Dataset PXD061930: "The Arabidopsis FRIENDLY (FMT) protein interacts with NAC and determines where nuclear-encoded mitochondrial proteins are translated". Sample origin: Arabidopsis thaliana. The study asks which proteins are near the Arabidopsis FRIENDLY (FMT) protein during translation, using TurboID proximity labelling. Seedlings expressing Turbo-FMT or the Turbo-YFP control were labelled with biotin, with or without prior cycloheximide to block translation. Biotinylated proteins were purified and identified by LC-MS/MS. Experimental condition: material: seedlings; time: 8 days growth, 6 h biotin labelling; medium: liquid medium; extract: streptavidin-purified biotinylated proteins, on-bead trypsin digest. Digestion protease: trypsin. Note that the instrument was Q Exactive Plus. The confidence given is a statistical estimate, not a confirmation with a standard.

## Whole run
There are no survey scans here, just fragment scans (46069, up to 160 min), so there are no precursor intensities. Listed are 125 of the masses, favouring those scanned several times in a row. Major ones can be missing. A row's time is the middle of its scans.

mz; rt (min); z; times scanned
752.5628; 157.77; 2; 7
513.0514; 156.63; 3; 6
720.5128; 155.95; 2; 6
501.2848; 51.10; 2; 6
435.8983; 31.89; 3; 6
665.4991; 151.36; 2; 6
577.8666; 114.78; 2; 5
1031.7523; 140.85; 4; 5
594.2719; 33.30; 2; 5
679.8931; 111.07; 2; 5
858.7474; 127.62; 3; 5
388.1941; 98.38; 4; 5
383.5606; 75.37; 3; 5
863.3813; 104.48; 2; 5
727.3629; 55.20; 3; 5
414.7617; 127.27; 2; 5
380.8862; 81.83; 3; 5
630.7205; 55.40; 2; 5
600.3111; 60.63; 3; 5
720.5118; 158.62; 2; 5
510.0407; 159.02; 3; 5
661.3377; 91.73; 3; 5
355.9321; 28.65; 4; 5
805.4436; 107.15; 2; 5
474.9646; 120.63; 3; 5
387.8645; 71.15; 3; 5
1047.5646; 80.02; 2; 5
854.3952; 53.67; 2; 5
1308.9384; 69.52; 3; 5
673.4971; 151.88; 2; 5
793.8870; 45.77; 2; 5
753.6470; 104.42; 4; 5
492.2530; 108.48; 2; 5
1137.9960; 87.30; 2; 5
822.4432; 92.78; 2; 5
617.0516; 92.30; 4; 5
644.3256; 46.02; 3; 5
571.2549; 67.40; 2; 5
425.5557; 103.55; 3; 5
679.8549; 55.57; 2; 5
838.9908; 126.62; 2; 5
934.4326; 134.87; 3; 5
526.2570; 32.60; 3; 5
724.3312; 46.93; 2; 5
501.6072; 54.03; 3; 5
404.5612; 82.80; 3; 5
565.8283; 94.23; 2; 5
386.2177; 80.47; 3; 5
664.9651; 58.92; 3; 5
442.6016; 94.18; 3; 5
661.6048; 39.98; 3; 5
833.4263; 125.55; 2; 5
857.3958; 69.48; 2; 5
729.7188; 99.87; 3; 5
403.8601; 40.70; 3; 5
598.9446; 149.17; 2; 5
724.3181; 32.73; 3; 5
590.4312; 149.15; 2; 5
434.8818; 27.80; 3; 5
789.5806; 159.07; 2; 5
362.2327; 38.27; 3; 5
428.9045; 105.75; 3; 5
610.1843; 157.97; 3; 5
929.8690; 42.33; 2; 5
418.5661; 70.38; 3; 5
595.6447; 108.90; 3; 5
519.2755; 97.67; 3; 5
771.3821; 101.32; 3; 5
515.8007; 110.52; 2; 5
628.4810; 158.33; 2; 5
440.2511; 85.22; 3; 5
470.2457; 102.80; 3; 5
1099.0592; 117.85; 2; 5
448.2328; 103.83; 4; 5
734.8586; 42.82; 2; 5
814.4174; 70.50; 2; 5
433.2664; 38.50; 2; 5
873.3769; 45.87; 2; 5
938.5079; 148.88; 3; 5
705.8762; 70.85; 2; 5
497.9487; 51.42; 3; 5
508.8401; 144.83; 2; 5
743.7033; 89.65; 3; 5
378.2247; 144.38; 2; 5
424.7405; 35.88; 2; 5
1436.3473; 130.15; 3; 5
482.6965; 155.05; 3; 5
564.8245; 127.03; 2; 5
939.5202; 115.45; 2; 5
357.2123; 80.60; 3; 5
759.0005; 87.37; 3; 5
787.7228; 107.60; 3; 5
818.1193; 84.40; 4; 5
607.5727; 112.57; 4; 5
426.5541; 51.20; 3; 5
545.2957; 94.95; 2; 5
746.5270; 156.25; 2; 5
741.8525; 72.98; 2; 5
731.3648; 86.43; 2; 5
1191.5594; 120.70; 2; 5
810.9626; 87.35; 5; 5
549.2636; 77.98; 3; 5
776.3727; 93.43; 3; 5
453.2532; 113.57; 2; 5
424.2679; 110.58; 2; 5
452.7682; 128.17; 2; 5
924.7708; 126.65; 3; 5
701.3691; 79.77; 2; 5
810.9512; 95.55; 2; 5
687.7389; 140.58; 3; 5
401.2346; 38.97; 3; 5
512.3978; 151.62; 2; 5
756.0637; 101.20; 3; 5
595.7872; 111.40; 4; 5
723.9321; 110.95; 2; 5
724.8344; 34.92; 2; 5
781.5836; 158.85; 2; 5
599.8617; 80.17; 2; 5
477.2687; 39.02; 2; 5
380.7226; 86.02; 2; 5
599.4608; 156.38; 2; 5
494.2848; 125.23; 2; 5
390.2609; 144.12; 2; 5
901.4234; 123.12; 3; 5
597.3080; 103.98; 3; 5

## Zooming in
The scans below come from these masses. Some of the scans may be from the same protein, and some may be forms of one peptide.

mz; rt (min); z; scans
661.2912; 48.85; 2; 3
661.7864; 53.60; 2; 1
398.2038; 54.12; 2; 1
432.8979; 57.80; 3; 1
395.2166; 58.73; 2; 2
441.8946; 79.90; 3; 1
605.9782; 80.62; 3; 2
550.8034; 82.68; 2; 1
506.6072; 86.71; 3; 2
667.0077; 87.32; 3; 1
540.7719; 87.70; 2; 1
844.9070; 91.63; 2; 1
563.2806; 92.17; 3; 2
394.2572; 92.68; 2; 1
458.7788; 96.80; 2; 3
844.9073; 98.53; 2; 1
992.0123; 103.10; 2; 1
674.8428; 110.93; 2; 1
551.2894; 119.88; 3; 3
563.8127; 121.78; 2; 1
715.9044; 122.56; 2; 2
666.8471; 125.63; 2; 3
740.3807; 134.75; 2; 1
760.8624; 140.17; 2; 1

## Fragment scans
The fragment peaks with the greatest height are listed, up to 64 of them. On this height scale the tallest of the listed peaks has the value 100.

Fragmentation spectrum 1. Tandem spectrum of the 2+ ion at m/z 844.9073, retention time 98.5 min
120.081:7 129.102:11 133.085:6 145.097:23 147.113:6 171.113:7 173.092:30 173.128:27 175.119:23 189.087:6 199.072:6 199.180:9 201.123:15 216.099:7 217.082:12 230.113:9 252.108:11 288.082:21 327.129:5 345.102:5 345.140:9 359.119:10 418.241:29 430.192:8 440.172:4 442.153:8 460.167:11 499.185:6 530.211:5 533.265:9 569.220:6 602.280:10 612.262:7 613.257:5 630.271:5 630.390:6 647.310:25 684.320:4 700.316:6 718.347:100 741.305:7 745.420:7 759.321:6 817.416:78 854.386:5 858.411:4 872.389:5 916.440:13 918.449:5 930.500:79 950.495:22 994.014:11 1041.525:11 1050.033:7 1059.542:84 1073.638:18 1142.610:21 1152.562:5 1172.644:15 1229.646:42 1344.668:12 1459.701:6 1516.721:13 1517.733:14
Peak assignments: y1 +R 175.119, y4 +SGV 418.241, y5 +D 533.265, y6 +N 647.310, y7 +A 718.347, y8 +V 817.416, y9 +L 930.500, y10 +E 1059.542, y12 +GL 1229.646, y13 +D 1344.668, y14 +N[Deamidated] 1459.701, y15 +G 1516.721, b2 +TA 173.092, b3 +G 230.113, b4 +N[Deamidated] 345.140, b5 +D 460.167, b7 +GL 630.271, b8 +E 759.321, y10-H2O 1041.525, b4-H2O 327.129, b5-H2O 442.153, b7-H2O 612.262, b8-H2O 741.305, b9-H2O 854.386, a2 145.097, a7 602.280, internal GL 171.113, internal GN[Deamidated]D 288.082, internal GN[Deamidated]DG 345.102, internal AGN[Deamidated]D 359.119, y15 iso1 1517.733
Possible sequences:
1. TAGN[Deamidated]DGLELVANDSGVR: 0.99

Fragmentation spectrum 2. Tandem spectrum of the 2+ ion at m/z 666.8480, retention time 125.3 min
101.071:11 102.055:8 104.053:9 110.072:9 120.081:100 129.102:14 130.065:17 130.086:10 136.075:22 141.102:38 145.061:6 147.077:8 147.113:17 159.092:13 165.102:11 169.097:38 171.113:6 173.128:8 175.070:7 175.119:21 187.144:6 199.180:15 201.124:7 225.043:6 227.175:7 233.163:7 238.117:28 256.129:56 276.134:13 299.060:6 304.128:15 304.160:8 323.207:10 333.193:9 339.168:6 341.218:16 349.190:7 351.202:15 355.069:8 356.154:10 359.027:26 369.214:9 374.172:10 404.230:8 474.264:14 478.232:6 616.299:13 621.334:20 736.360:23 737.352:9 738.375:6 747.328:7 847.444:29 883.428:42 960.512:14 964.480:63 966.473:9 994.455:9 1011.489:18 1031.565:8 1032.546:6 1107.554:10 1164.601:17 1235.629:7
Peak assignments: y1 +K 147.113, y3 +MA 349.190, y4 +E 478.232, y8 964.480, y10 +SL 1164.601, y11 +A 1235.629, b2 +PA 169.097, b3 +S 256.129, b4 +L 369.214, y1-H2O 129.102, y1-NH3 130.086, y2-NH3 201.124, b3-H2O 238.117, b4-H2O 351.202, a2 141.102, a4 341.218, internal PEF 374.172, internal PEFLE 616.299, E immonium 102.055, M immonium 104.053, F immonium 120.081
Possible sequences:
1. PASLPEFLEMAK: 0.99

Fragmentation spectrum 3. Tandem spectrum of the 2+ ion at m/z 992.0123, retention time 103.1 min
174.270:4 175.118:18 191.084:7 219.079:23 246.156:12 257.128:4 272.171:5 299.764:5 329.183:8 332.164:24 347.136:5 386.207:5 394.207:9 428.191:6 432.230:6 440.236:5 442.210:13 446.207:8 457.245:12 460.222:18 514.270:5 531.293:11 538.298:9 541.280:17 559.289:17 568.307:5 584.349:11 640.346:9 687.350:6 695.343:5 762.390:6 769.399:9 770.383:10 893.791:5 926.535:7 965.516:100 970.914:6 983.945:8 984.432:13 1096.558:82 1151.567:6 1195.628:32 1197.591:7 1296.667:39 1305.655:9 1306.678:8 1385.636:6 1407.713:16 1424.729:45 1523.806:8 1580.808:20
Peak assignments: y1 +R 175.118, y3 +QH 440.236, y4 +T 541.280, y5 +V 640.346, y6 +E 769.399, y8 +PV 965.516, y9 +M 1096.558, y10 +V 1195.628, y11 +T 1296.667, y12 +Q 1424.729, y13 +V 1523.806, y13++ 762.390, y14 +G 1580.808, b2 +SM 219.079, b3 +I 332.164, b5 +AG 460.222, b6 +V 559.289, b7 +Q 687.350, y12-NH3 1407.713, b5-H2O 442.210, b8-H2O 770.383, b12-NH3 1197.591, a2 191.084, a5 432.230, a6 531.293, internal VQT 329.183
Possible sequences:
1. SMIAGVQTVMPVEVTQHR: 0.99

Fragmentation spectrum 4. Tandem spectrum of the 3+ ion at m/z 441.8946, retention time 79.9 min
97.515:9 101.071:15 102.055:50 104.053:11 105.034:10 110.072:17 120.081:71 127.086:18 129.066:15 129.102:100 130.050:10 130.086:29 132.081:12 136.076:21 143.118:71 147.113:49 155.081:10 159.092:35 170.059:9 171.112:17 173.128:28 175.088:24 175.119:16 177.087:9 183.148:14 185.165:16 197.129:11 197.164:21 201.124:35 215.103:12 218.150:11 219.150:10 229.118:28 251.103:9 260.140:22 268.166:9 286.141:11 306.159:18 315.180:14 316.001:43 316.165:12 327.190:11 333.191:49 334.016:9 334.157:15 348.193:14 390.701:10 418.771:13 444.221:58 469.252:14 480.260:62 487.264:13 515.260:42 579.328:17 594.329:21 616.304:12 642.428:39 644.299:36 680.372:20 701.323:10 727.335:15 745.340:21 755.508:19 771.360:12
Peak assignments: y1 +K 147.113, y2 +W 333.191, y3 +F 480.260, y4 +V 579.328, y5 +T 680.372, b3 +SRA 315.180, b4 +E 444.221, b5 +A 515.260, b6 +E 644.299, b7 +T 745.340, y1-H2O 129.102, y1-NH3 130.086, y2-NH3 316.165, b7-H2O 727.335, a5 487.264, a6 616.304, internal TVF 348.193, E immonium 102.055, F immonium 120.081, W immonium 159.092
Possible sequences:
1. SRAEAETVFWK: 0.99

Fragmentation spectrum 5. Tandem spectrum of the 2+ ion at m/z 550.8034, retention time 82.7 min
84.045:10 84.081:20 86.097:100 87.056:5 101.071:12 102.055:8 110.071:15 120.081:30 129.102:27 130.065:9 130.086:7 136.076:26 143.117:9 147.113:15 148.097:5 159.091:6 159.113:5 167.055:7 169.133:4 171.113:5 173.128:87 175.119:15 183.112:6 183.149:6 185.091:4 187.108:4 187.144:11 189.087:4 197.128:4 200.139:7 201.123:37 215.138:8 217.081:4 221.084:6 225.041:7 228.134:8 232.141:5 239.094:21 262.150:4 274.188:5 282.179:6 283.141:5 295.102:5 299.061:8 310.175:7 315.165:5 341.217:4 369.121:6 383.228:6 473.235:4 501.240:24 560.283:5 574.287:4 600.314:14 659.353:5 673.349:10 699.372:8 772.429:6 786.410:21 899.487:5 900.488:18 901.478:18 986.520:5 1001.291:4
Peak assignments: y1 +K 147.113, y2 +Y 310.175, y3 +Y 473.235, y4 +T 574.287, y5 +V 673.349, y7 +NI 900.488, b2 +TV 201.123, b3 +N 315.165, y1-H2O 129.102, y1-NH3 130.086, b2-H2O 183.112, a2 173.128, internal NI-CO 200.139, internal NI 228.134, K-NH3 immonium 84.081, L/I immonium 86.097, N immonium 87.056, Y immonium 136.076
Possible sequences:
1. TVNIVTYYK: 0.99

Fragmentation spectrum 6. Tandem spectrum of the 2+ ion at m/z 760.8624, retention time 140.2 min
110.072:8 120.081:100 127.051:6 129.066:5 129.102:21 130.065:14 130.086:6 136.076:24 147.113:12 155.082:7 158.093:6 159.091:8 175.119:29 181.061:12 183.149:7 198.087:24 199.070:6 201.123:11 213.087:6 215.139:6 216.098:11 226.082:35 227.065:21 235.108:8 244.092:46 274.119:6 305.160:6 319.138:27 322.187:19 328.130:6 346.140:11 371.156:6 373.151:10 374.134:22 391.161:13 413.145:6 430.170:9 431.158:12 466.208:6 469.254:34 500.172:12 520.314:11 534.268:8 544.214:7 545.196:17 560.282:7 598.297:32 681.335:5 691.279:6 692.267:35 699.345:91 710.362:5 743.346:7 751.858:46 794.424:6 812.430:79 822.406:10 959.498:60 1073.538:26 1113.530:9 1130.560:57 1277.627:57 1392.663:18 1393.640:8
Peak assignments: y1 +R 175.119, y2 +F 322.187, y3 +F 469.254, y4 +E 598.297, y5 +T 699.345, y6 +L 812.430, y7 +F 959.498, y8 +N 1073.538, y9 +G 1130.560, y10 +F 1277.627, y11 +D 1392.663, b2 +QD 244.092, b3 +F 391.161, y1-NH3 158.093, y2-NH3 305.160, y5-H2O 681.335, y6-H2O 794.424, y9-NH3 1113.530, b2-H2O 226.082, b2-NH3 227.065, b3-H2O 373.151, b3-NH3 374.134, b4-H2O 430.170, b4-NH3 431.158, b5-H2O 544.214, b5-NH3 545.196, b6-H2O 691.279, b6-NH3 692.267, a2 216.098, prec-H2O++ 751.858, internal LT 215.139, internal FGN 319.138, internal FGNF 466.208, F immonium 120.081
Possible sequences:
1. QDFGNFLTEFFR: 0.99

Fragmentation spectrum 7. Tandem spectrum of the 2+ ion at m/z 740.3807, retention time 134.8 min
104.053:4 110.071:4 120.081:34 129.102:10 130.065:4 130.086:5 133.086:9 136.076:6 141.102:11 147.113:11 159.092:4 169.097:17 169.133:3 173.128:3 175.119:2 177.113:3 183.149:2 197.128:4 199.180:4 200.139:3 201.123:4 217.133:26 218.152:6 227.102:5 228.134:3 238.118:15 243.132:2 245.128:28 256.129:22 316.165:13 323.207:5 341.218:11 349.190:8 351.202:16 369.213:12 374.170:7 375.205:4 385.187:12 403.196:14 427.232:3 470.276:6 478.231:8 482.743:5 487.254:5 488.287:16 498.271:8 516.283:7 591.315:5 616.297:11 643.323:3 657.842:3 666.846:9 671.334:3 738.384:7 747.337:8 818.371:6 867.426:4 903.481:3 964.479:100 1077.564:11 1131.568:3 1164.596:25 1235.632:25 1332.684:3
Relative to scan 2, this peptide measures about 147.07 Da heavier. Shared peaks include that scan's y1, y3, y4, y8, y10 and y11. Shifted by that mass: that scan's b2 to 316.165 (b3 here), b3 to 403.196 (b4 here), b4 to 516.283 (b5 here).
Peak assignments: y1 +K 147.113, y2 +A 218.152, y3 +M 349.190, y4 +E 478.231, y5 +L 591.315, y6 +F 738.384, y7 +E 867.426, y8 +P 964.479, y8++ 482.743, y9 +L 1077.564, y10 +S 1164.596, y11 +A 1235.632, y12 +P 1332.684, y12++ 666.846, b2 +FP 245.128, b3 +A 316.165, b4 +S 403.196, b5 +L 516.283, b10 1131.568, y1-H2O 129.102, y1-NH3 130.086, y2-H2O 200.139, y2-NH3 201.123, y12-H2O++ 657.842, b4-H2O 385.187, b5-H2O 498.271, a2 217.133, a4 375.205, a5 488.287, internal PA-CO 141.102, internal PA 169.097, internal PE 227.102, internal PAS-H2O 238.118, internal LE 243.132, internal PAS 256.129, internal PASL 369.213, internal PEF 374.170, internal LPEF 487.254, internal PEFLE 616.297, internal PEFLEM 747.337, M immonium 104.053, F immonium 120.081
Possible sequences:
1. FPASLPEFLEMAK: 0.99

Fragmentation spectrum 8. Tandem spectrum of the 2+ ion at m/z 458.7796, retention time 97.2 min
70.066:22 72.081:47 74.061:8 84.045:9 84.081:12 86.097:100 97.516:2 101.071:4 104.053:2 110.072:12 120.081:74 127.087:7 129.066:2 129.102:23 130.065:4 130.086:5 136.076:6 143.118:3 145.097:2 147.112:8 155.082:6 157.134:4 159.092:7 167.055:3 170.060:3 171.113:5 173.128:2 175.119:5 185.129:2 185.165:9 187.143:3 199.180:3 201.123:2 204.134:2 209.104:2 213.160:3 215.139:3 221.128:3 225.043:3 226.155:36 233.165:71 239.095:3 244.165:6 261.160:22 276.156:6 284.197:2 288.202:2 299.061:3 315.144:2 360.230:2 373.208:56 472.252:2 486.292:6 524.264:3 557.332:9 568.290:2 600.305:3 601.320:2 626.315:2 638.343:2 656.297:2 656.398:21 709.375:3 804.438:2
Peak assignments: y2 +KE 276.156, y3 +P 373.208, y4 +L 486.292, y5 +A 557.332, y6 +V 656.398, b2 +FI 261.160, b3 +V 360.230, a2 233.165, internal VA-CO 143.118, internal AL-CO 157.134, internal VA 171.113, internal AL 185.129, internal IV-CO 185.165, internal IV 213.160, internal PK 226.155, internal IVA 284.197, P immonium 70.066, V immonium 72.081, E-H2O immonium 84.045, K-NH3 immonium 84.081, L/I immonium 86.097, F immonium 120.081
Possible sequences:
1. FIVALPKE: 0.99

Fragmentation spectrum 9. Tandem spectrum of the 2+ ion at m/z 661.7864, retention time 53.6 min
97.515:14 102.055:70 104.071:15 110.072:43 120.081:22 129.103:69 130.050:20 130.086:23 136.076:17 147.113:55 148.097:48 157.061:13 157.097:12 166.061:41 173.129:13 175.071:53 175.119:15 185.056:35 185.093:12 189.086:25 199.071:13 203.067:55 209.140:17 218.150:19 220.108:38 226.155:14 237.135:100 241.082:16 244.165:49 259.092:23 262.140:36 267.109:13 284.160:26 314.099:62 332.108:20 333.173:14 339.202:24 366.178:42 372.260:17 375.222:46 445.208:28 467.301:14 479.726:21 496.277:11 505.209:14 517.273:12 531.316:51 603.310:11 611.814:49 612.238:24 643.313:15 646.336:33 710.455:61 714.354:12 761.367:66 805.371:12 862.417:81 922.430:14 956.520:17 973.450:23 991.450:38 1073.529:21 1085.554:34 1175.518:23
Peak assignments: y1 +K 147.113, y2 +D 262.140, y3 +L 375.222, y5 +GV 531.316, y6 +D 646.336, y7 +N[Deamidated] 761.367, y8 +T 862.417, y9 +E 991.450, b2 +DS 203.067, b3 +E 332.108, y1-H2O 129.103, y1-NH3 130.086, y9-H2O 973.450, b2-H2O 185.056, b3-H2O 314.099, a2 175.071, E immonium 102.055
Possible sequences:
1. DSEETN[Deamidated]DGVLDK: 0.99

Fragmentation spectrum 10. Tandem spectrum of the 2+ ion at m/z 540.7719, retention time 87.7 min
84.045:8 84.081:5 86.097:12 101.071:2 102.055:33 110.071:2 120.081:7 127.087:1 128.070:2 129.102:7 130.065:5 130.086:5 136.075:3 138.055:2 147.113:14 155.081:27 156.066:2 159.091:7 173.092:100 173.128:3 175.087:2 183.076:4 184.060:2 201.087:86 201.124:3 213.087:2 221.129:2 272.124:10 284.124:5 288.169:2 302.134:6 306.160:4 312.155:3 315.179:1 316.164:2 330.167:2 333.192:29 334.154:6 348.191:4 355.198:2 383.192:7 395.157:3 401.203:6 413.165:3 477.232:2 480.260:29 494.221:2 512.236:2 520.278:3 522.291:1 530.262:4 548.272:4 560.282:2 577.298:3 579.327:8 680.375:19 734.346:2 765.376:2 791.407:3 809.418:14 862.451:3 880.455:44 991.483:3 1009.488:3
Relative to scan 4, this peptide measures about 243.13 Da lighter. Recurring here: that scan's y1, y2, y3, y4 and y5. Moved by the same mass: that scan's b4 to 201.087 (b2 here), b5 to 272.124 (b3 here).
Peak assignments: y1 +K 147.113, y2 +W 333.192, y3 +F 480.260, y4 +V 579.327, y5 +T 680.375, y6 +E 809.418, y7 +A 880.455, y8 +E 1009.488, b2 +AE 201.087, b3 +A 272.124, y1-H2O 129.102, y1-NH3 130.086, y2-H2O 315.179, y2-NH3 316.164, y6-H2O 791.407, y7-H2O 862.451, y8-H2O 991.483, b2-H2O 183.076, a2 173.092, internal TV-CO 173.128, internal TV 201.124, internal AET-H2O 284.124, internal AET 302.134, internal FW-CO 306.160, internal ETV-H2O 312.155, internal ETV 330.167, internal FW 334.154, internal TVF 348.191, internal AETV 401.203, internal ETVF 477.232, E-H2O immonium 84.045, K-NH3 immonium 84.081, E immonium 102.055, F immonium 120.081, W immonium 159.091
Possible sequences:
1. AEAETVFWK: 0.99

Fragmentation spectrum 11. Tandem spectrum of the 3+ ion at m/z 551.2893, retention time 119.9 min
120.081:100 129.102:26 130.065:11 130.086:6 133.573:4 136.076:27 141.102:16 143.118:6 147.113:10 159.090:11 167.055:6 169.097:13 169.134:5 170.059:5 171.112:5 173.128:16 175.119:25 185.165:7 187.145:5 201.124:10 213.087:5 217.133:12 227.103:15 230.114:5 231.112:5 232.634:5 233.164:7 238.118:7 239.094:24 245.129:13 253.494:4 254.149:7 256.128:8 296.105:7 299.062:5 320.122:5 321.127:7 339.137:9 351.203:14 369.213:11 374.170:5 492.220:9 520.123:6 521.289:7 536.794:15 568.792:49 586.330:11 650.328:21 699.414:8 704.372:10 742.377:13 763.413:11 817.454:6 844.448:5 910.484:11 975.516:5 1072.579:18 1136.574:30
Against scan 7, the neutral mass is about 172.10 Da heavier. Shared peaks include scan 7's b2. Shifted by that mass: scan 7's y3 to 521.289 (y4 here), y4 to 650.328 (y5 here), y5 to 763.413 (y6 here), y6 to 910.484 (y7 here), y8 to 1136.574 (y9 here).
Peak assignments: y1 +R 175.119, y4 +M[Oxidation]AK 521.289, y5 +E 650.328, y6 +L 763.413, y7 +F 910.484, y9 +PE 1136.574, y9++ 568.792, y12++ +ASL 704.372, b2 +FP 245.129, b7 742.377, y5-CH4SO 586.330, y6-CH4SO 699.414, y9-CH4SO 1072.579, y9-CH4SO++ 536.794, a2 217.133, internal PA-CO 141.102, internal PA 169.097, internal SL-CO 173.128, internal SL 201.124, internal PE 227.103, internal PAS-H2O 238.118, internal PAS 256.128, internal PASL 369.213, internal PEF 374.170, F immonium 120.081
Possible sequences:
1. FPASLPEFLEM[Oxidation]AKR: 0.99

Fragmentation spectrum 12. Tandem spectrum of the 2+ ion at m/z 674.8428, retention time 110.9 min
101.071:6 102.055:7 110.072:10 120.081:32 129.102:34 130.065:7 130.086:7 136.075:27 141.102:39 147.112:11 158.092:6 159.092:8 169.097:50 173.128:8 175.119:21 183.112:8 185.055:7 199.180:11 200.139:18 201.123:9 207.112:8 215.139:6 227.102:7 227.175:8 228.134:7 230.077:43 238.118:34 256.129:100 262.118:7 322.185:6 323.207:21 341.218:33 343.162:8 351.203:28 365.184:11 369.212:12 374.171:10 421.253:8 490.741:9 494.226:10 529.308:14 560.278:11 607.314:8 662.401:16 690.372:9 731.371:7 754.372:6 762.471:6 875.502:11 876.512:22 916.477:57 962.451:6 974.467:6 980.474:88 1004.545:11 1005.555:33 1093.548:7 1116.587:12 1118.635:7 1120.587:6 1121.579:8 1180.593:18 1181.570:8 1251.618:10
Against scan 2, the neutral mass is about 15.99 Da heavier. Recurring here: scan 2's b2, b3, b4 and y1. Moved by the same mass: scan 2's y3 to 365.184, y4 to 494.226, y8 to 980.474, y10 to 1180.593, y11 to 1251.618.
Peak assignments: y1 +K 147.112, y3 +M[Oxidation]A 365.184, y4 +E 494.226, y5 +L 607.314, y6 +F 754.372, y8 +PE 980.474, y8++ 490.741, y9 +L 1093.548, y10 +S 1180.593, y11 +A 1251.618, b2 +PA 169.097, b3 +S 256.129, b4 +L 369.212, y1-H2O 129.102, y1-NH3 130.086, y2-H2O 200.139, y2-NH3 201.123, y8-CH4SO 916.477, y8-H2O 962.451, y10-CH4SO 1116.587, b3-H2O 238.118, b4-H2O 351.203, a2 141.102, a3 228.134, a4 341.218, internal PE 227.102, internal PEF 374.171, E immonium 102.055, F immonium 120.081
Possible sequences:
1. PASLPEFLEM[Oxidation]AK: 0.99

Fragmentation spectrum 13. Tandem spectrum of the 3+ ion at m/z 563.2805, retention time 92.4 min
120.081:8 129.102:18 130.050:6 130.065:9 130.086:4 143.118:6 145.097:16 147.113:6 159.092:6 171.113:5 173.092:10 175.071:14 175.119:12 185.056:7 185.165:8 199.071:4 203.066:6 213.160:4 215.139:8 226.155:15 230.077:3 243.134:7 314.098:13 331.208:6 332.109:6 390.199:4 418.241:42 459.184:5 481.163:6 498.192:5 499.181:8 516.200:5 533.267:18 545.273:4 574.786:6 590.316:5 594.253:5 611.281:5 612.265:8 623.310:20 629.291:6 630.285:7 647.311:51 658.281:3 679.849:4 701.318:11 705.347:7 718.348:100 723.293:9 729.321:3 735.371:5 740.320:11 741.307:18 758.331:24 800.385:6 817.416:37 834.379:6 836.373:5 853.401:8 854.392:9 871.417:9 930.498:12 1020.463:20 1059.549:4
Relative to scan 1, this peptide measures about 0.98 Da lighter. Recurring here: that scan's y1, y4, y5, y6, y7, y8, y9 and y10. Shifted by that mass: scan 1's b5 to 459.184, b7 to 629.291, b8 to 758.331.
Peak assignments: y1 +R 175.119, y3 +GV 331.208, y4 +S 418.241, y5 +D 533.267, y6 +N 647.311, y7 +A 718.348, y8 +V 817.416, y9 +L 930.498, y10 +E 1059.549, b2 +TA 173.092, b5 +GND 459.184, b6 +G 516.200, b7 +L 629.291, b8 +E 758.331, b9 +L 871.417, y6-NH3 630.285, y7-NH3 701.318, y8-NH3 800.385, b6-H2O 498.192, b6-NH3 499.181, b7-H2O 611.281, b7-NH3 612.265, b8-H2O 740.320, b8-NH3 741.307, b9-H2O 853.401, b9-NH3 854.392, a2 145.097, internal GL-CO 143.118, internal GL 171.113, internal DS-CO 175.071, internal DS-H2O 185.056, internal LV-CO 185.165, internal DS 203.066, internal LV 213.160, internal LE-CO 215.139, internal ND 230.077, internal LE 243.134
Possible sequences:
1. TAGNDGLELVANDSGVR: 0.99

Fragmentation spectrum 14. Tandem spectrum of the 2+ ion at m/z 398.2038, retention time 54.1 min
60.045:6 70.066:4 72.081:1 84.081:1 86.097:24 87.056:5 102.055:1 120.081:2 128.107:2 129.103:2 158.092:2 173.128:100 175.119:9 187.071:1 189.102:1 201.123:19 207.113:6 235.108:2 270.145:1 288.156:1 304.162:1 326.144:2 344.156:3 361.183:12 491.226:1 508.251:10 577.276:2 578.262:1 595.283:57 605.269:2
Peak assignments: y1 +R 175.119, y2 +E 304.162, y3 +G 361.183, y4 +F 508.251, y5 +S 595.283, b2 +SL 201.123, b3 +S 288.156, y1-NH3 158.092, y3-NH3 344.156, y4-NH3 491.226, y5-H2O 577.276, y5-NH3 578.262, b3-H2O 270.145, a1 60.045, a2 173.128, internal GE 187.071, internal SF-CO 207.113, internal SF 235.108, L/I immonium 86.097, E immonium 102.055, F immonium 120.081
Possible sequences:
1. SLSFGER: 0.99

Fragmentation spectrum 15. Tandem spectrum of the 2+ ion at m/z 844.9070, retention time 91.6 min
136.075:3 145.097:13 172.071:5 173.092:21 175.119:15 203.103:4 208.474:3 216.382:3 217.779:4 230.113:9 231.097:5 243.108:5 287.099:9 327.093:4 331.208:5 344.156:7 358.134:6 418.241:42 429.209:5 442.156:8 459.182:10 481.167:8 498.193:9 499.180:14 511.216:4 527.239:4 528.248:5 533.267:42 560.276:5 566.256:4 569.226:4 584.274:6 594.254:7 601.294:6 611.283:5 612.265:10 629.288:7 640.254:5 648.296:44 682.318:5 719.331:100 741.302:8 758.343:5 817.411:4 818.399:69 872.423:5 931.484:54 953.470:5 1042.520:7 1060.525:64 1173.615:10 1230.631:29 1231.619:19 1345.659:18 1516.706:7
The same precursor as scan 1, but 7 min earlier. A modification may sit on another residue here, which would move the fragments between the two sites. Recurring here: that scan's b2, b3, y1, y4 and y5.
Peak assignments: y1 +R 175.119, y3 +GV 331.208, y4 +S 418.241, y5 +D 533.267, y6 +N[Deamidated] 648.296, y7 +A 719.331, y8 +V 818.399, y9 +L 931.484, y10 +E 1060.525, y11 +L 1173.615, y12 +G 1230.631, y13 +D 1345.659, b2 +TA 173.092, b3 +G 230.113, b4 +N 344.156, b5 +D 459.182, b7 +GL 629.288, y10-H2O 1042.520, b5-NH3 442.156, b6-H2O 498.193, b6-NH3 499.180, b7-H2O 611.283, b7-NH3 612.265, b8-NH3 741.302, a2 145.097, a7 601.294, internal GN 172.071, internal AGN 243.108, internal GND 287.099, internal AGND 358.134
Possible sequences:
1. TAGNDGLELVAN[Deamidated]DSGVR: 0.99

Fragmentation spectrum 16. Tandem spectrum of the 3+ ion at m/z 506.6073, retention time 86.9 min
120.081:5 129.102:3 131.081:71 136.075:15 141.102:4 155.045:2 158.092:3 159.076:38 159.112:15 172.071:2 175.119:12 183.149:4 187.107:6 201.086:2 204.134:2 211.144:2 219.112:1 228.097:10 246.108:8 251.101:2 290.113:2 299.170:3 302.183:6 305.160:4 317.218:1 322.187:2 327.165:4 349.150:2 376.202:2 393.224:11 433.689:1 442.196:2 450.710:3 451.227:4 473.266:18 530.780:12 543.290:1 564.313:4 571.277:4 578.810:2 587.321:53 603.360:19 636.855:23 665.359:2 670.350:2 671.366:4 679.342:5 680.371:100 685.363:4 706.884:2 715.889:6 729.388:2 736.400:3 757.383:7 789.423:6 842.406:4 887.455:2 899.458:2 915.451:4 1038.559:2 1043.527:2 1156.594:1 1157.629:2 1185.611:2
Peak assignments: y1 +R 175.119, y2 +F 322.187, y3 +A 393.224, y5 +PI 603.360, y5++ 302.183, y7 +GE 789.423, y8++ +R 473.266, y9++ +D 530.780, y10++ +L 587.321, y11++ +V 636.855, y12++ +S 680.371, y13++ +A 715.889, b2 +SA 159.076, b3 +S 246.108, b7 729.388, b9 +GE 915.451, y1-NH3 158.092, y2-NH3 305.160, y9-NH3 1043.527, y10-NH3++ 578.810, y12-H2O++ 671.366, y13-H2O++ 706.884, b3-H2O 228.097, b4-H2O 327.165, a2 131.081, a9 887.455, internal SV-CO 159.112, internal PI-CO 183.149, internal SV 187.107, internal PI 211.144, internal AF 219.112, F immonium 120.081
Possible sequences:
1. SASVLDRGEPIAFR: 0.99
Likely co-fragmented peptide: KDHSDVSNQLYANYAIGK (4+, m/z 506.50): y2 204.134, y3 317.218, y6 665.359, y7 736.400, y8 899.458

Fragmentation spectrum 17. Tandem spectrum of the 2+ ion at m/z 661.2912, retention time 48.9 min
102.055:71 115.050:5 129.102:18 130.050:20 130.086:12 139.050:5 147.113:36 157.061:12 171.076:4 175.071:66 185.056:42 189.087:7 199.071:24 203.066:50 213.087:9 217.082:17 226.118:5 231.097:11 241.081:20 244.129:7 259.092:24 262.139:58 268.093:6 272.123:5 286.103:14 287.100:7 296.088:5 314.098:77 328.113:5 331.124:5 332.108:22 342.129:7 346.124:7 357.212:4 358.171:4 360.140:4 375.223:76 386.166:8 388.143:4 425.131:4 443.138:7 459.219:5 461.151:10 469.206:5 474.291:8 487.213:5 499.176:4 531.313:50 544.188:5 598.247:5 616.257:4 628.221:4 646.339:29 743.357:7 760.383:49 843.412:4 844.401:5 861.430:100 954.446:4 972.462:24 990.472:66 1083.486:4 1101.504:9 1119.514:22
Relative to scan 9, the neutral mass is about 0.99 Da lighter. Shared peaks include that scan's b2, b3, y1, y2, y3, y5 and y6. Shifted by that mass: scan 9's y7 to 760.383, y8 to 861.430, y9 to 990.472.
Peak assignments: y1 +K 147.113, y2 +D 262.139, y3 +L 375.223, y4 +V 474.291, y5 +G 531.313, y6 +D 646.339, y7 +N 760.383, y8 +T 861.430, y9 +E 990.472, y10 +E 1119.514, b2 +DS 203.066, b3 +E 332.108, b4 +E 461.151, y1-H2O 129.102, y1-NH3 130.086, y2-H2O 244.129, y3-H2O 357.212, y7-NH3 743.357, y8-H2O 843.412, y8-NH3 844.401, y9-H2O 972.462, y10-H2O 1101.504, b2-H2O 185.056, b3-H2O 314.098, b4-H2O 443.138, b5-H2O 544.188, a2 175.071, internal SE-CO 189.087, internal SE-H2O 199.071, internal ET-H2O 213.087, internal SE 217.082, internal ET 231.097, internal EE-H2O 241.081, internal EE 259.092, internal DGV 272.123, internal NDG 287.100, internal SEE-H2O 328.113, internal TND 331.124, internal EET-H2O 342.129, internal SEE 346.124, internal EET 360.140, internal NDGV 386.166, internal TNDG 388.143, E immonium 102.055
Possible sequences:
1. DSEETNDGVLDK: 0.99

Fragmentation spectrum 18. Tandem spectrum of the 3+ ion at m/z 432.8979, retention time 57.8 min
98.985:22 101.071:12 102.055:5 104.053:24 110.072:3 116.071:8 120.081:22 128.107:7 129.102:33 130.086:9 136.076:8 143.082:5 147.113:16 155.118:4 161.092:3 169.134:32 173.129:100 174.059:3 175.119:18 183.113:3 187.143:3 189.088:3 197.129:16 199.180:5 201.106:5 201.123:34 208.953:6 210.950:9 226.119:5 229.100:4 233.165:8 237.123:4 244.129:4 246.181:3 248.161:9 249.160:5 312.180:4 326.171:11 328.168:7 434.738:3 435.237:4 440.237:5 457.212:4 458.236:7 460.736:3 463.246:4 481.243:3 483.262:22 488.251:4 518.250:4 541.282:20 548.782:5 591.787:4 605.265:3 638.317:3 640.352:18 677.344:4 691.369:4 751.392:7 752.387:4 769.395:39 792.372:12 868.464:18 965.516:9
Compared with scan 3, this peptide measures about 686.34 Da lighter. Recurring here: that scan's y1, y3, y4, y5, y6 and y8.
Peak assignments: y1 +R 175.119, y2 +H 312.180, y3 +Q 440.237, y4 +T 541.282, y5 +V 640.352, y6 +E 769.395, y7 +V 868.464, y7++ 434.738, y8 +P 965.516, y8++ 483.262, y9++ +M 548.782, b2 +TV 201.123, b2-H2O 183.113, a2 173.129, internal PV-CO 169.134, internal PV 197.129, internal MP-CO 201.106, internal MP 229.100, internal PVE 326.171, internal VMP 328.168, internal MPVE 457.212, Q immonium 101.071, E immonium 102.055, M immonium 104.053, H immonium 110.072
Possible sequences:
1. TVMPVEVTQHR: 0.99

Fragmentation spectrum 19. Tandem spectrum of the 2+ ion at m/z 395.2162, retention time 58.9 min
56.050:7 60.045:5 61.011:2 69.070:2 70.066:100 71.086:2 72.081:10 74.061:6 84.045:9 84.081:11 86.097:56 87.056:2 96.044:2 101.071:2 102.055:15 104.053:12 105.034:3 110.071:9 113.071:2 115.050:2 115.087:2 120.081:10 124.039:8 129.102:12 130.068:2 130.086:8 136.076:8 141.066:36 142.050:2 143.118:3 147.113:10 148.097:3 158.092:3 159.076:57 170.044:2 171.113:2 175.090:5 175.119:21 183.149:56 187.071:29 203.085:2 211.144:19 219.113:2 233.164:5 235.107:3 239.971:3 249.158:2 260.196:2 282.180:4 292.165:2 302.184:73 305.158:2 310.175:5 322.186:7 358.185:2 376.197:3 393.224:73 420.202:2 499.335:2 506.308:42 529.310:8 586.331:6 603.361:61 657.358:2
Against scan 16, the neutral mass is about 728.38 Da lighter. Shared peaks include that scan's y1, y2, y3, y5 and y5++. Moved by the same mass: scan 16's b9 to 187.071 (b2 here).
Peak assignments: y1 +R 175.119, y2 +F 322.186, y3 +A 393.224, y4 +I 506.308, y5 +P 603.361, y5++ 302.184, b2 +GE 187.071, y1-NH3 158.092, y2-NH3 305.158, y3-NH3 376.197, y5-NH3 586.331, a2 159.076, internal PI-CO 183.149, internal PI 211.144, internal AF 219.113, internal PIA 282.180, P immonium 70.066, E-H2O immonium 84.045, L/I immonium 86.097, E immonium 102.055, F immonium 120.081
Possible sequences:
1. GEPIAFR: 0.99

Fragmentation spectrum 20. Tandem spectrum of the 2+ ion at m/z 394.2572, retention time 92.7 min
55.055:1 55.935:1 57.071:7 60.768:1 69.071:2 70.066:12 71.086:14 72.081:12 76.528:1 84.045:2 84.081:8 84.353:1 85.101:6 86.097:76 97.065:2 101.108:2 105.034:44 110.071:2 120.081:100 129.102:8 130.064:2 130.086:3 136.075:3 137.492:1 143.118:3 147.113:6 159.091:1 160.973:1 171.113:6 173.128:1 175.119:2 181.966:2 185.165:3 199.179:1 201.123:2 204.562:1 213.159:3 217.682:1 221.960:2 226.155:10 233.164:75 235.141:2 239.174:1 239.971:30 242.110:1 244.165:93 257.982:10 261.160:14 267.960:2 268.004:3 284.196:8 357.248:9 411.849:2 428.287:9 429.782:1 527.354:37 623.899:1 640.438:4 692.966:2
Relative to scan 8, this peptide measures about 129.04 Da lighter. Recurring here: scan 8's b2. Moved by the same mass: scan 8's y2 to 147.113 (y1 here), y3 to 244.165 (y2 here), y4 to 357.248 (y3 here), y5 to 428.287 (y4 here), y6 to 527.354 (y5 here).
Peak assignments: y1 +K 147.113, y2 +P 244.165, y3 +L 357.248, y4 +A 428.287, y5 +V 527.354, y6 +I 640.438, b2 +FI 261.160, y1-H2O 129.102, y1-NH3 130.086, y2-H2O 226.155, a2 233.164, internal VA-CO 143.118, internal VA 171.113, internal IV-CO 185.165, internal IV 213.159, internal IVA 284.196, P immonium 70.066, V immonium 72.081, K-NH3 immonium 84.081, L/I immonium 86.097, K immonium 101.108, F immonium 120.081
Possible sequences:
1. FIVALPK: 0.99

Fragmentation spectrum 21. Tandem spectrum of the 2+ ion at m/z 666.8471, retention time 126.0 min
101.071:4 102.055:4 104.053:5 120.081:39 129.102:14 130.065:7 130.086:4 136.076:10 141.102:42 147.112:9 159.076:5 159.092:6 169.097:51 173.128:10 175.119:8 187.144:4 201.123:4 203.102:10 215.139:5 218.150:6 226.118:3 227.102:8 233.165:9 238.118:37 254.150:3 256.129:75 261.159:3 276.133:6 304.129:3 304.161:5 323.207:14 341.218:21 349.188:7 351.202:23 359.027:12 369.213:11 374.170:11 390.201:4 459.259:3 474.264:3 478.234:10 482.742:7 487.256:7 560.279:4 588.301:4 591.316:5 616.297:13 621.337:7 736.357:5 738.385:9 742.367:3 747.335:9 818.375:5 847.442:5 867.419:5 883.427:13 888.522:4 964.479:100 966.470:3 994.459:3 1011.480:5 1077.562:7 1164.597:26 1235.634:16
Same precursor as scan 2. The peaks in common include scan 2's b3, b4, y1, y3, y4, y8, y10 and y11.
Peak assignments: y1 +K 147.112, y2 +A 218.150, y3 +M 349.188, y4 +E 478.234, y5 +L 591.316, y6 +F 738.385, y7 +E 867.419, y8 +P 964.479, y8++ 482.742, y9 +L 1077.562, y10 +S 1164.597, y11 +A 1235.634, b2 +PA 169.097, b3 +S 256.129, b4 +L 369.213, y1-H2O 129.102, y1-NH3 130.086, y2-NH3 201.123, b3-H2O 238.118, b4-H2O 351.202, a2 141.102, a4 341.218, internal AS 159.076, internal PE 227.102, internal FL-CO 233.165, internal FL 261.159, internal PEF 374.170, internal EFL 390.201, internal LPEF 487.256, internal PEFLE 616.297, internal PEFLEM 747.335, E immonium 102.055, M immonium 104.053, F immonium 120.081
Possible sequences:
1. PASLPEFLEMAK: 0.99

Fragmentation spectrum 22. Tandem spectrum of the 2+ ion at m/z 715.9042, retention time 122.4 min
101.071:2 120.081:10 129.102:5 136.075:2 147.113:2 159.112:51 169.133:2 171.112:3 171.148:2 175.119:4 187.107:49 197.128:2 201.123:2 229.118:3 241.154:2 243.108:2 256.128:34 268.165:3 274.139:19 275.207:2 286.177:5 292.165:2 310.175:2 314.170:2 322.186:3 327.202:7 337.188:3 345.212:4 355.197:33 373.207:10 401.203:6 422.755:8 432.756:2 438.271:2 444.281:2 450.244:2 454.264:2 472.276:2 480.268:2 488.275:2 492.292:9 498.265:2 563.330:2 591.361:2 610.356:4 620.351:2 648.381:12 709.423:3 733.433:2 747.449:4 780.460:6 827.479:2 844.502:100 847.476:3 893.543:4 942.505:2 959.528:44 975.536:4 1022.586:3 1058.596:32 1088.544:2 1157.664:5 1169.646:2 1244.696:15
Peak assignments: y1 +R 175.119, y2 +F 322.186, y4 +GI 492.292, y5 +V 591.361, y6 +G 648.381, y7 +V 747.449, y8 +P 844.502, y8++ 422.755, y9 +D 959.528, y9++ 480.268, y10 +V 1058.596, y11 +V 1157.664, y12 +S 1244.696, b2 +SV 187.107, b3 +S 274.139, b4 +V 373.207, b5 +V 472.276, y8-NH3 827.479, y9-NH3 942.505, b3-H2O 256.128, b4-H2O 355.197, b5-H2O 454.264, a2 159.112, a4 345.212, a5 444.281, internal PV-CO 169.133, internal PV 197.128, internal VSV-H2O 268.165, internal VSV 286.177, internal VVD 314.170, internal GVGI 327.202, internal SVVD 401.203, F immonium 120.081
Possible sequences:
1. SVSVVDPVGVGIFR: 0.99
Likely co-fragmented peptide: LGAAHLGLNQFELAVTAYKK (3+, m/z 715.40): y1 147.113, b2 171.112, y2 275.207, y3 438.271, b5 450.244, b6 563.330, y5 610.356, b7 620.351, y6 709.423, b8 733.433, y7 780.460, b9 847.476, y8 893.543, b10 975.536, y9 1022.586, y10 1169.646

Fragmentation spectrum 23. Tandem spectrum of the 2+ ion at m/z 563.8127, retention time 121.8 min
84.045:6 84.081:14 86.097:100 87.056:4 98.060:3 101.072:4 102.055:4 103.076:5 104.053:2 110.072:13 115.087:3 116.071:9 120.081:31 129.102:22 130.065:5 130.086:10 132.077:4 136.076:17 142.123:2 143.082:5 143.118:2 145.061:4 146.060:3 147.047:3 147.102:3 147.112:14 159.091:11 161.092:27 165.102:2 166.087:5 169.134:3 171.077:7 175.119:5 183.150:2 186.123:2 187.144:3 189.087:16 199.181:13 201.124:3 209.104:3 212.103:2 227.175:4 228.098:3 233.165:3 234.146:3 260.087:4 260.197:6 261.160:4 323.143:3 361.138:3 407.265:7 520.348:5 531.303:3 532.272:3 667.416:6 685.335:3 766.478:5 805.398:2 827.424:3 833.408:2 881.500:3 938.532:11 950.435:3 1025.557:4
Peak assignments: y1 +K 147.112, y2 +I 260.197, y3 +F 407.265, y4 +L 520.348, y5 +F 667.416, y6 +V 766.478, y8 +GD 938.532, y9 +S 1025.557, b2 +TS 189.087, b4 +GD 361.138, y1-H2O 129.102, y1-NH3 130.086, b2-H2O 171.077, b3-H2O 228.098, a2 161.092, internal SG 145.061, internal FL-CO 233.165, internal SGD 260.087, internal FL 261.160, K-NH3 immonium 84.081, L/I immonium 86.097, F immonium 120.081
Possible sequences:
1. TSGDVFLFIK: 0.99

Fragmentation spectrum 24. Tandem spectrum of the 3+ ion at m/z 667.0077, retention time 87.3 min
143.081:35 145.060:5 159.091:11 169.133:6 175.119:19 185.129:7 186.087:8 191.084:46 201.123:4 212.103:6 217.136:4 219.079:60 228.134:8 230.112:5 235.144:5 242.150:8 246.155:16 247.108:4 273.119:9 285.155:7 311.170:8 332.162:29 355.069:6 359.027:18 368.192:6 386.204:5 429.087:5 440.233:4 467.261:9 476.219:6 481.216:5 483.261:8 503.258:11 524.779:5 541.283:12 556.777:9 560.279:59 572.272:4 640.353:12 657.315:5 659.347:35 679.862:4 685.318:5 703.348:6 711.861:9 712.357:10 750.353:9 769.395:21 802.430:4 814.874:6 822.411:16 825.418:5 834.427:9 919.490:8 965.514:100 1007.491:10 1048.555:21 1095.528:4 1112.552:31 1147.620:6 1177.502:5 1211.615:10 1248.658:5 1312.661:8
Relative to scan 3, the neutral mass is about 15.99 Da heavier. Recurring here: scan 3's b2, b3, y1, y3, y4, y5, y6 and y8. Moved by the same mass: scan 3's y9 to 1112.552, y10 to 1211.615, y11 to 1312.661.
Peak assignments: y1 +R 175.119, y3 +QH 440.233, y4 +T 541.283, y5 +V 640.353, y6 +E 769.395, y8 +PV 965.514, y8++ 483.261, y9 +M[Oxidation] 1112.552, y9++ 556.777, y10 +V 1211.615, y11 +T 1312.661, y15++ 834.427, b2 +SM 219.079, b3 +I 332.162, y9-CH4SO 1048.555, y9-NH3 1095.528, y9-CH4SO++ 524.779, y10-CH4SO 1147.620, y12-H2O++ 711.861, y12-NH3++ 712.357, y15-CH4SO++ 802.430, y15-H2O++ 825.418, a2 191.084, internal IA 185.129, internal TV 201.123, internal QT-H2O 212.103, internal VQ 228.134, internal QT 230.112, internal IAG 242.150, internal GVQ 285.155, internal GVQT 386.204, internal QTVM[Oxidation] 476.219
Possible sequences:
1. SMIAGVQTVM[Oxidation]PVEVTQHR: 0.99

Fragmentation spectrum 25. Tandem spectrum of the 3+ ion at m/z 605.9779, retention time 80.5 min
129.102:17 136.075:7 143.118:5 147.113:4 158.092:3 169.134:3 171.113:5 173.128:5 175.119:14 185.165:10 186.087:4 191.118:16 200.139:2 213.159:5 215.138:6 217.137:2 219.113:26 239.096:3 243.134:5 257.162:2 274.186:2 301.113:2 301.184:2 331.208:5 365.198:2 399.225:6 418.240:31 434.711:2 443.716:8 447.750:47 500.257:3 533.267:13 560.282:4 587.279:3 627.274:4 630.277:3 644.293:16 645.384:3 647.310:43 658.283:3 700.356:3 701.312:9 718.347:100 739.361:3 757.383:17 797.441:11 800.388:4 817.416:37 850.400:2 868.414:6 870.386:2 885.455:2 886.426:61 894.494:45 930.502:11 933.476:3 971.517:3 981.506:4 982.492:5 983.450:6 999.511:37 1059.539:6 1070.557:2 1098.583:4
Against scan 13, the neutral mass is about 128.09 Da heavier. The peaks in common include that scan's y3, y4, y5, y6, y7, y8, y9 and y10. Shifted by that mass: scan 13's b2 to 301.184 (b3 here), b5 to 587.279 (b6 here), b6 to 644.293 (b7 here), b7 to 757.383 (b8 here), b8 to 886.426 (b9 here).
Peak assignments: y1 +R 175.119, y2 +V 274.186, y3 +G 331.208, y4 +S 418.240, y5 +D 533.267, y6 +N 647.310, y7 +A 718.347, y8 +V 817.416, y9 +L 930.502, y10 +E 1059.539, b3 +KTA 301.184, b6 +GND 587.279, b7 +G 644.293, b8 +L 757.383, b9 +E 886.426, b9++ 443.716, b10 +L 999.511, b10++ 500.257, b11 +V 1098.583, y1-NH3 158.092, y2-NH3 257.162, y8-NH3 800.388, b7-NH3 627.274, b9-H2O 868.414, b9-H2O++ 434.711, b10-H2O 981.506, b10-NH3 982.492, a10 971.517, internal GL-CO 143.118, internal GL 171.113, internal LV-CO 185.165, internal AN 186.087, internal LV 213.159, internal LE-CO 215.138, internal LE 243.134, internal AND 301.113
Possible sequences:
1. KTAGNDGLELVANDSGVR: 0.99

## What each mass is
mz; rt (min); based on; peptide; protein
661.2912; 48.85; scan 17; DSEETNDGVLDK; At5g02890 (Q9LYZ6)
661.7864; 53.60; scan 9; DSEETN[Deamidated]DGVLDK; At5g02890 (Q9LYZ6)
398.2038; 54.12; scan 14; SLSFGER; At5g02890 (Q9LYZ6)
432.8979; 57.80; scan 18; TVMPVEVTQHR; At5g02890 (Q9LYZ6)
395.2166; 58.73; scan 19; GEPIAFR; At5g02890 (Q9LYZ6)
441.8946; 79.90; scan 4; SRAEAETVFWK; At5g02890 (Q9LYZ6)
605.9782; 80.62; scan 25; KTAGNDGLELVANDSGVR; At5g02890 (Q9LYZ6)
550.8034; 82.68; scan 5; TVNIVTYYK; At5g02890 (Q9LYZ6)
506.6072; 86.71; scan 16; SASVLDRGEPIAFR; At5g02890 (Q9LYZ6)
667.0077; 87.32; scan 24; SMIAGVQTVM[Oxidation]PVEVTQHR; At5g02890 (Q9LYZ6)
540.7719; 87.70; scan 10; AEAETVFWK; At5g02890 (Q9LYZ6)
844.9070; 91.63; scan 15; TAGNDGLELVAN[Deamidated]DSGVR; At5g02890 (Q9LYZ6)
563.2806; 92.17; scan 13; TAGNDGLELVANDSGVR; At5g02890 (Q9LYZ6)
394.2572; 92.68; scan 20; FIVALPK; At5g02890 (Q9LYZ6)
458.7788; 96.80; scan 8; FIVALPKE; At5g02890 (Q9LYZ6)
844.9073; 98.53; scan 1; TAGN[Deamidated]DGLELVANDSGVR; At5g02890 (Q9LYZ6)
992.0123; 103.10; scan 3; SMIAGVQTVMPVEVTQHR; At5g02890 (Q9LYZ6)
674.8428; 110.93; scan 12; PASLPEFLEM[Oxidation]AK; At5g02890 (Q9LYZ6)
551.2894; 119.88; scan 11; FPASLPEFLEM[Oxidation]AKR; At5g02890 (Q9LYZ6)
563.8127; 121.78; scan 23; TSGDVFLFIK; At5g02890 (Q9LYZ6)
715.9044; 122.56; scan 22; SVSVVDPVGVGIFR; At5g02890 (Q9LYZ6)
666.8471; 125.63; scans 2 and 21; PASLPEFLEMAK; At5g02890 (Q9LYZ6)
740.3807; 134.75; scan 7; FPASLPEFLEMAK; At5g02890 (Q9LYZ6)
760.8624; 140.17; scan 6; QDFGNFLTEFFR; At5g02890 (Q9LYZ6)

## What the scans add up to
- Scans 1, 2, 3, 4, 5, 6, 7, 8, 9, 10, 11, 12, 13, 14, 15, 16, 17, 18, 19, 20, 21, 22, 23, 24 and 25: 19 peptides of At5g02890 (At5g02890, Q9LYZ6). These scans cover residues 8-25, 29-42, 44-52, 91-108, 114-127, 130-140, 211-236, 254-263, 296-314 and 346-353 of its 353 residues.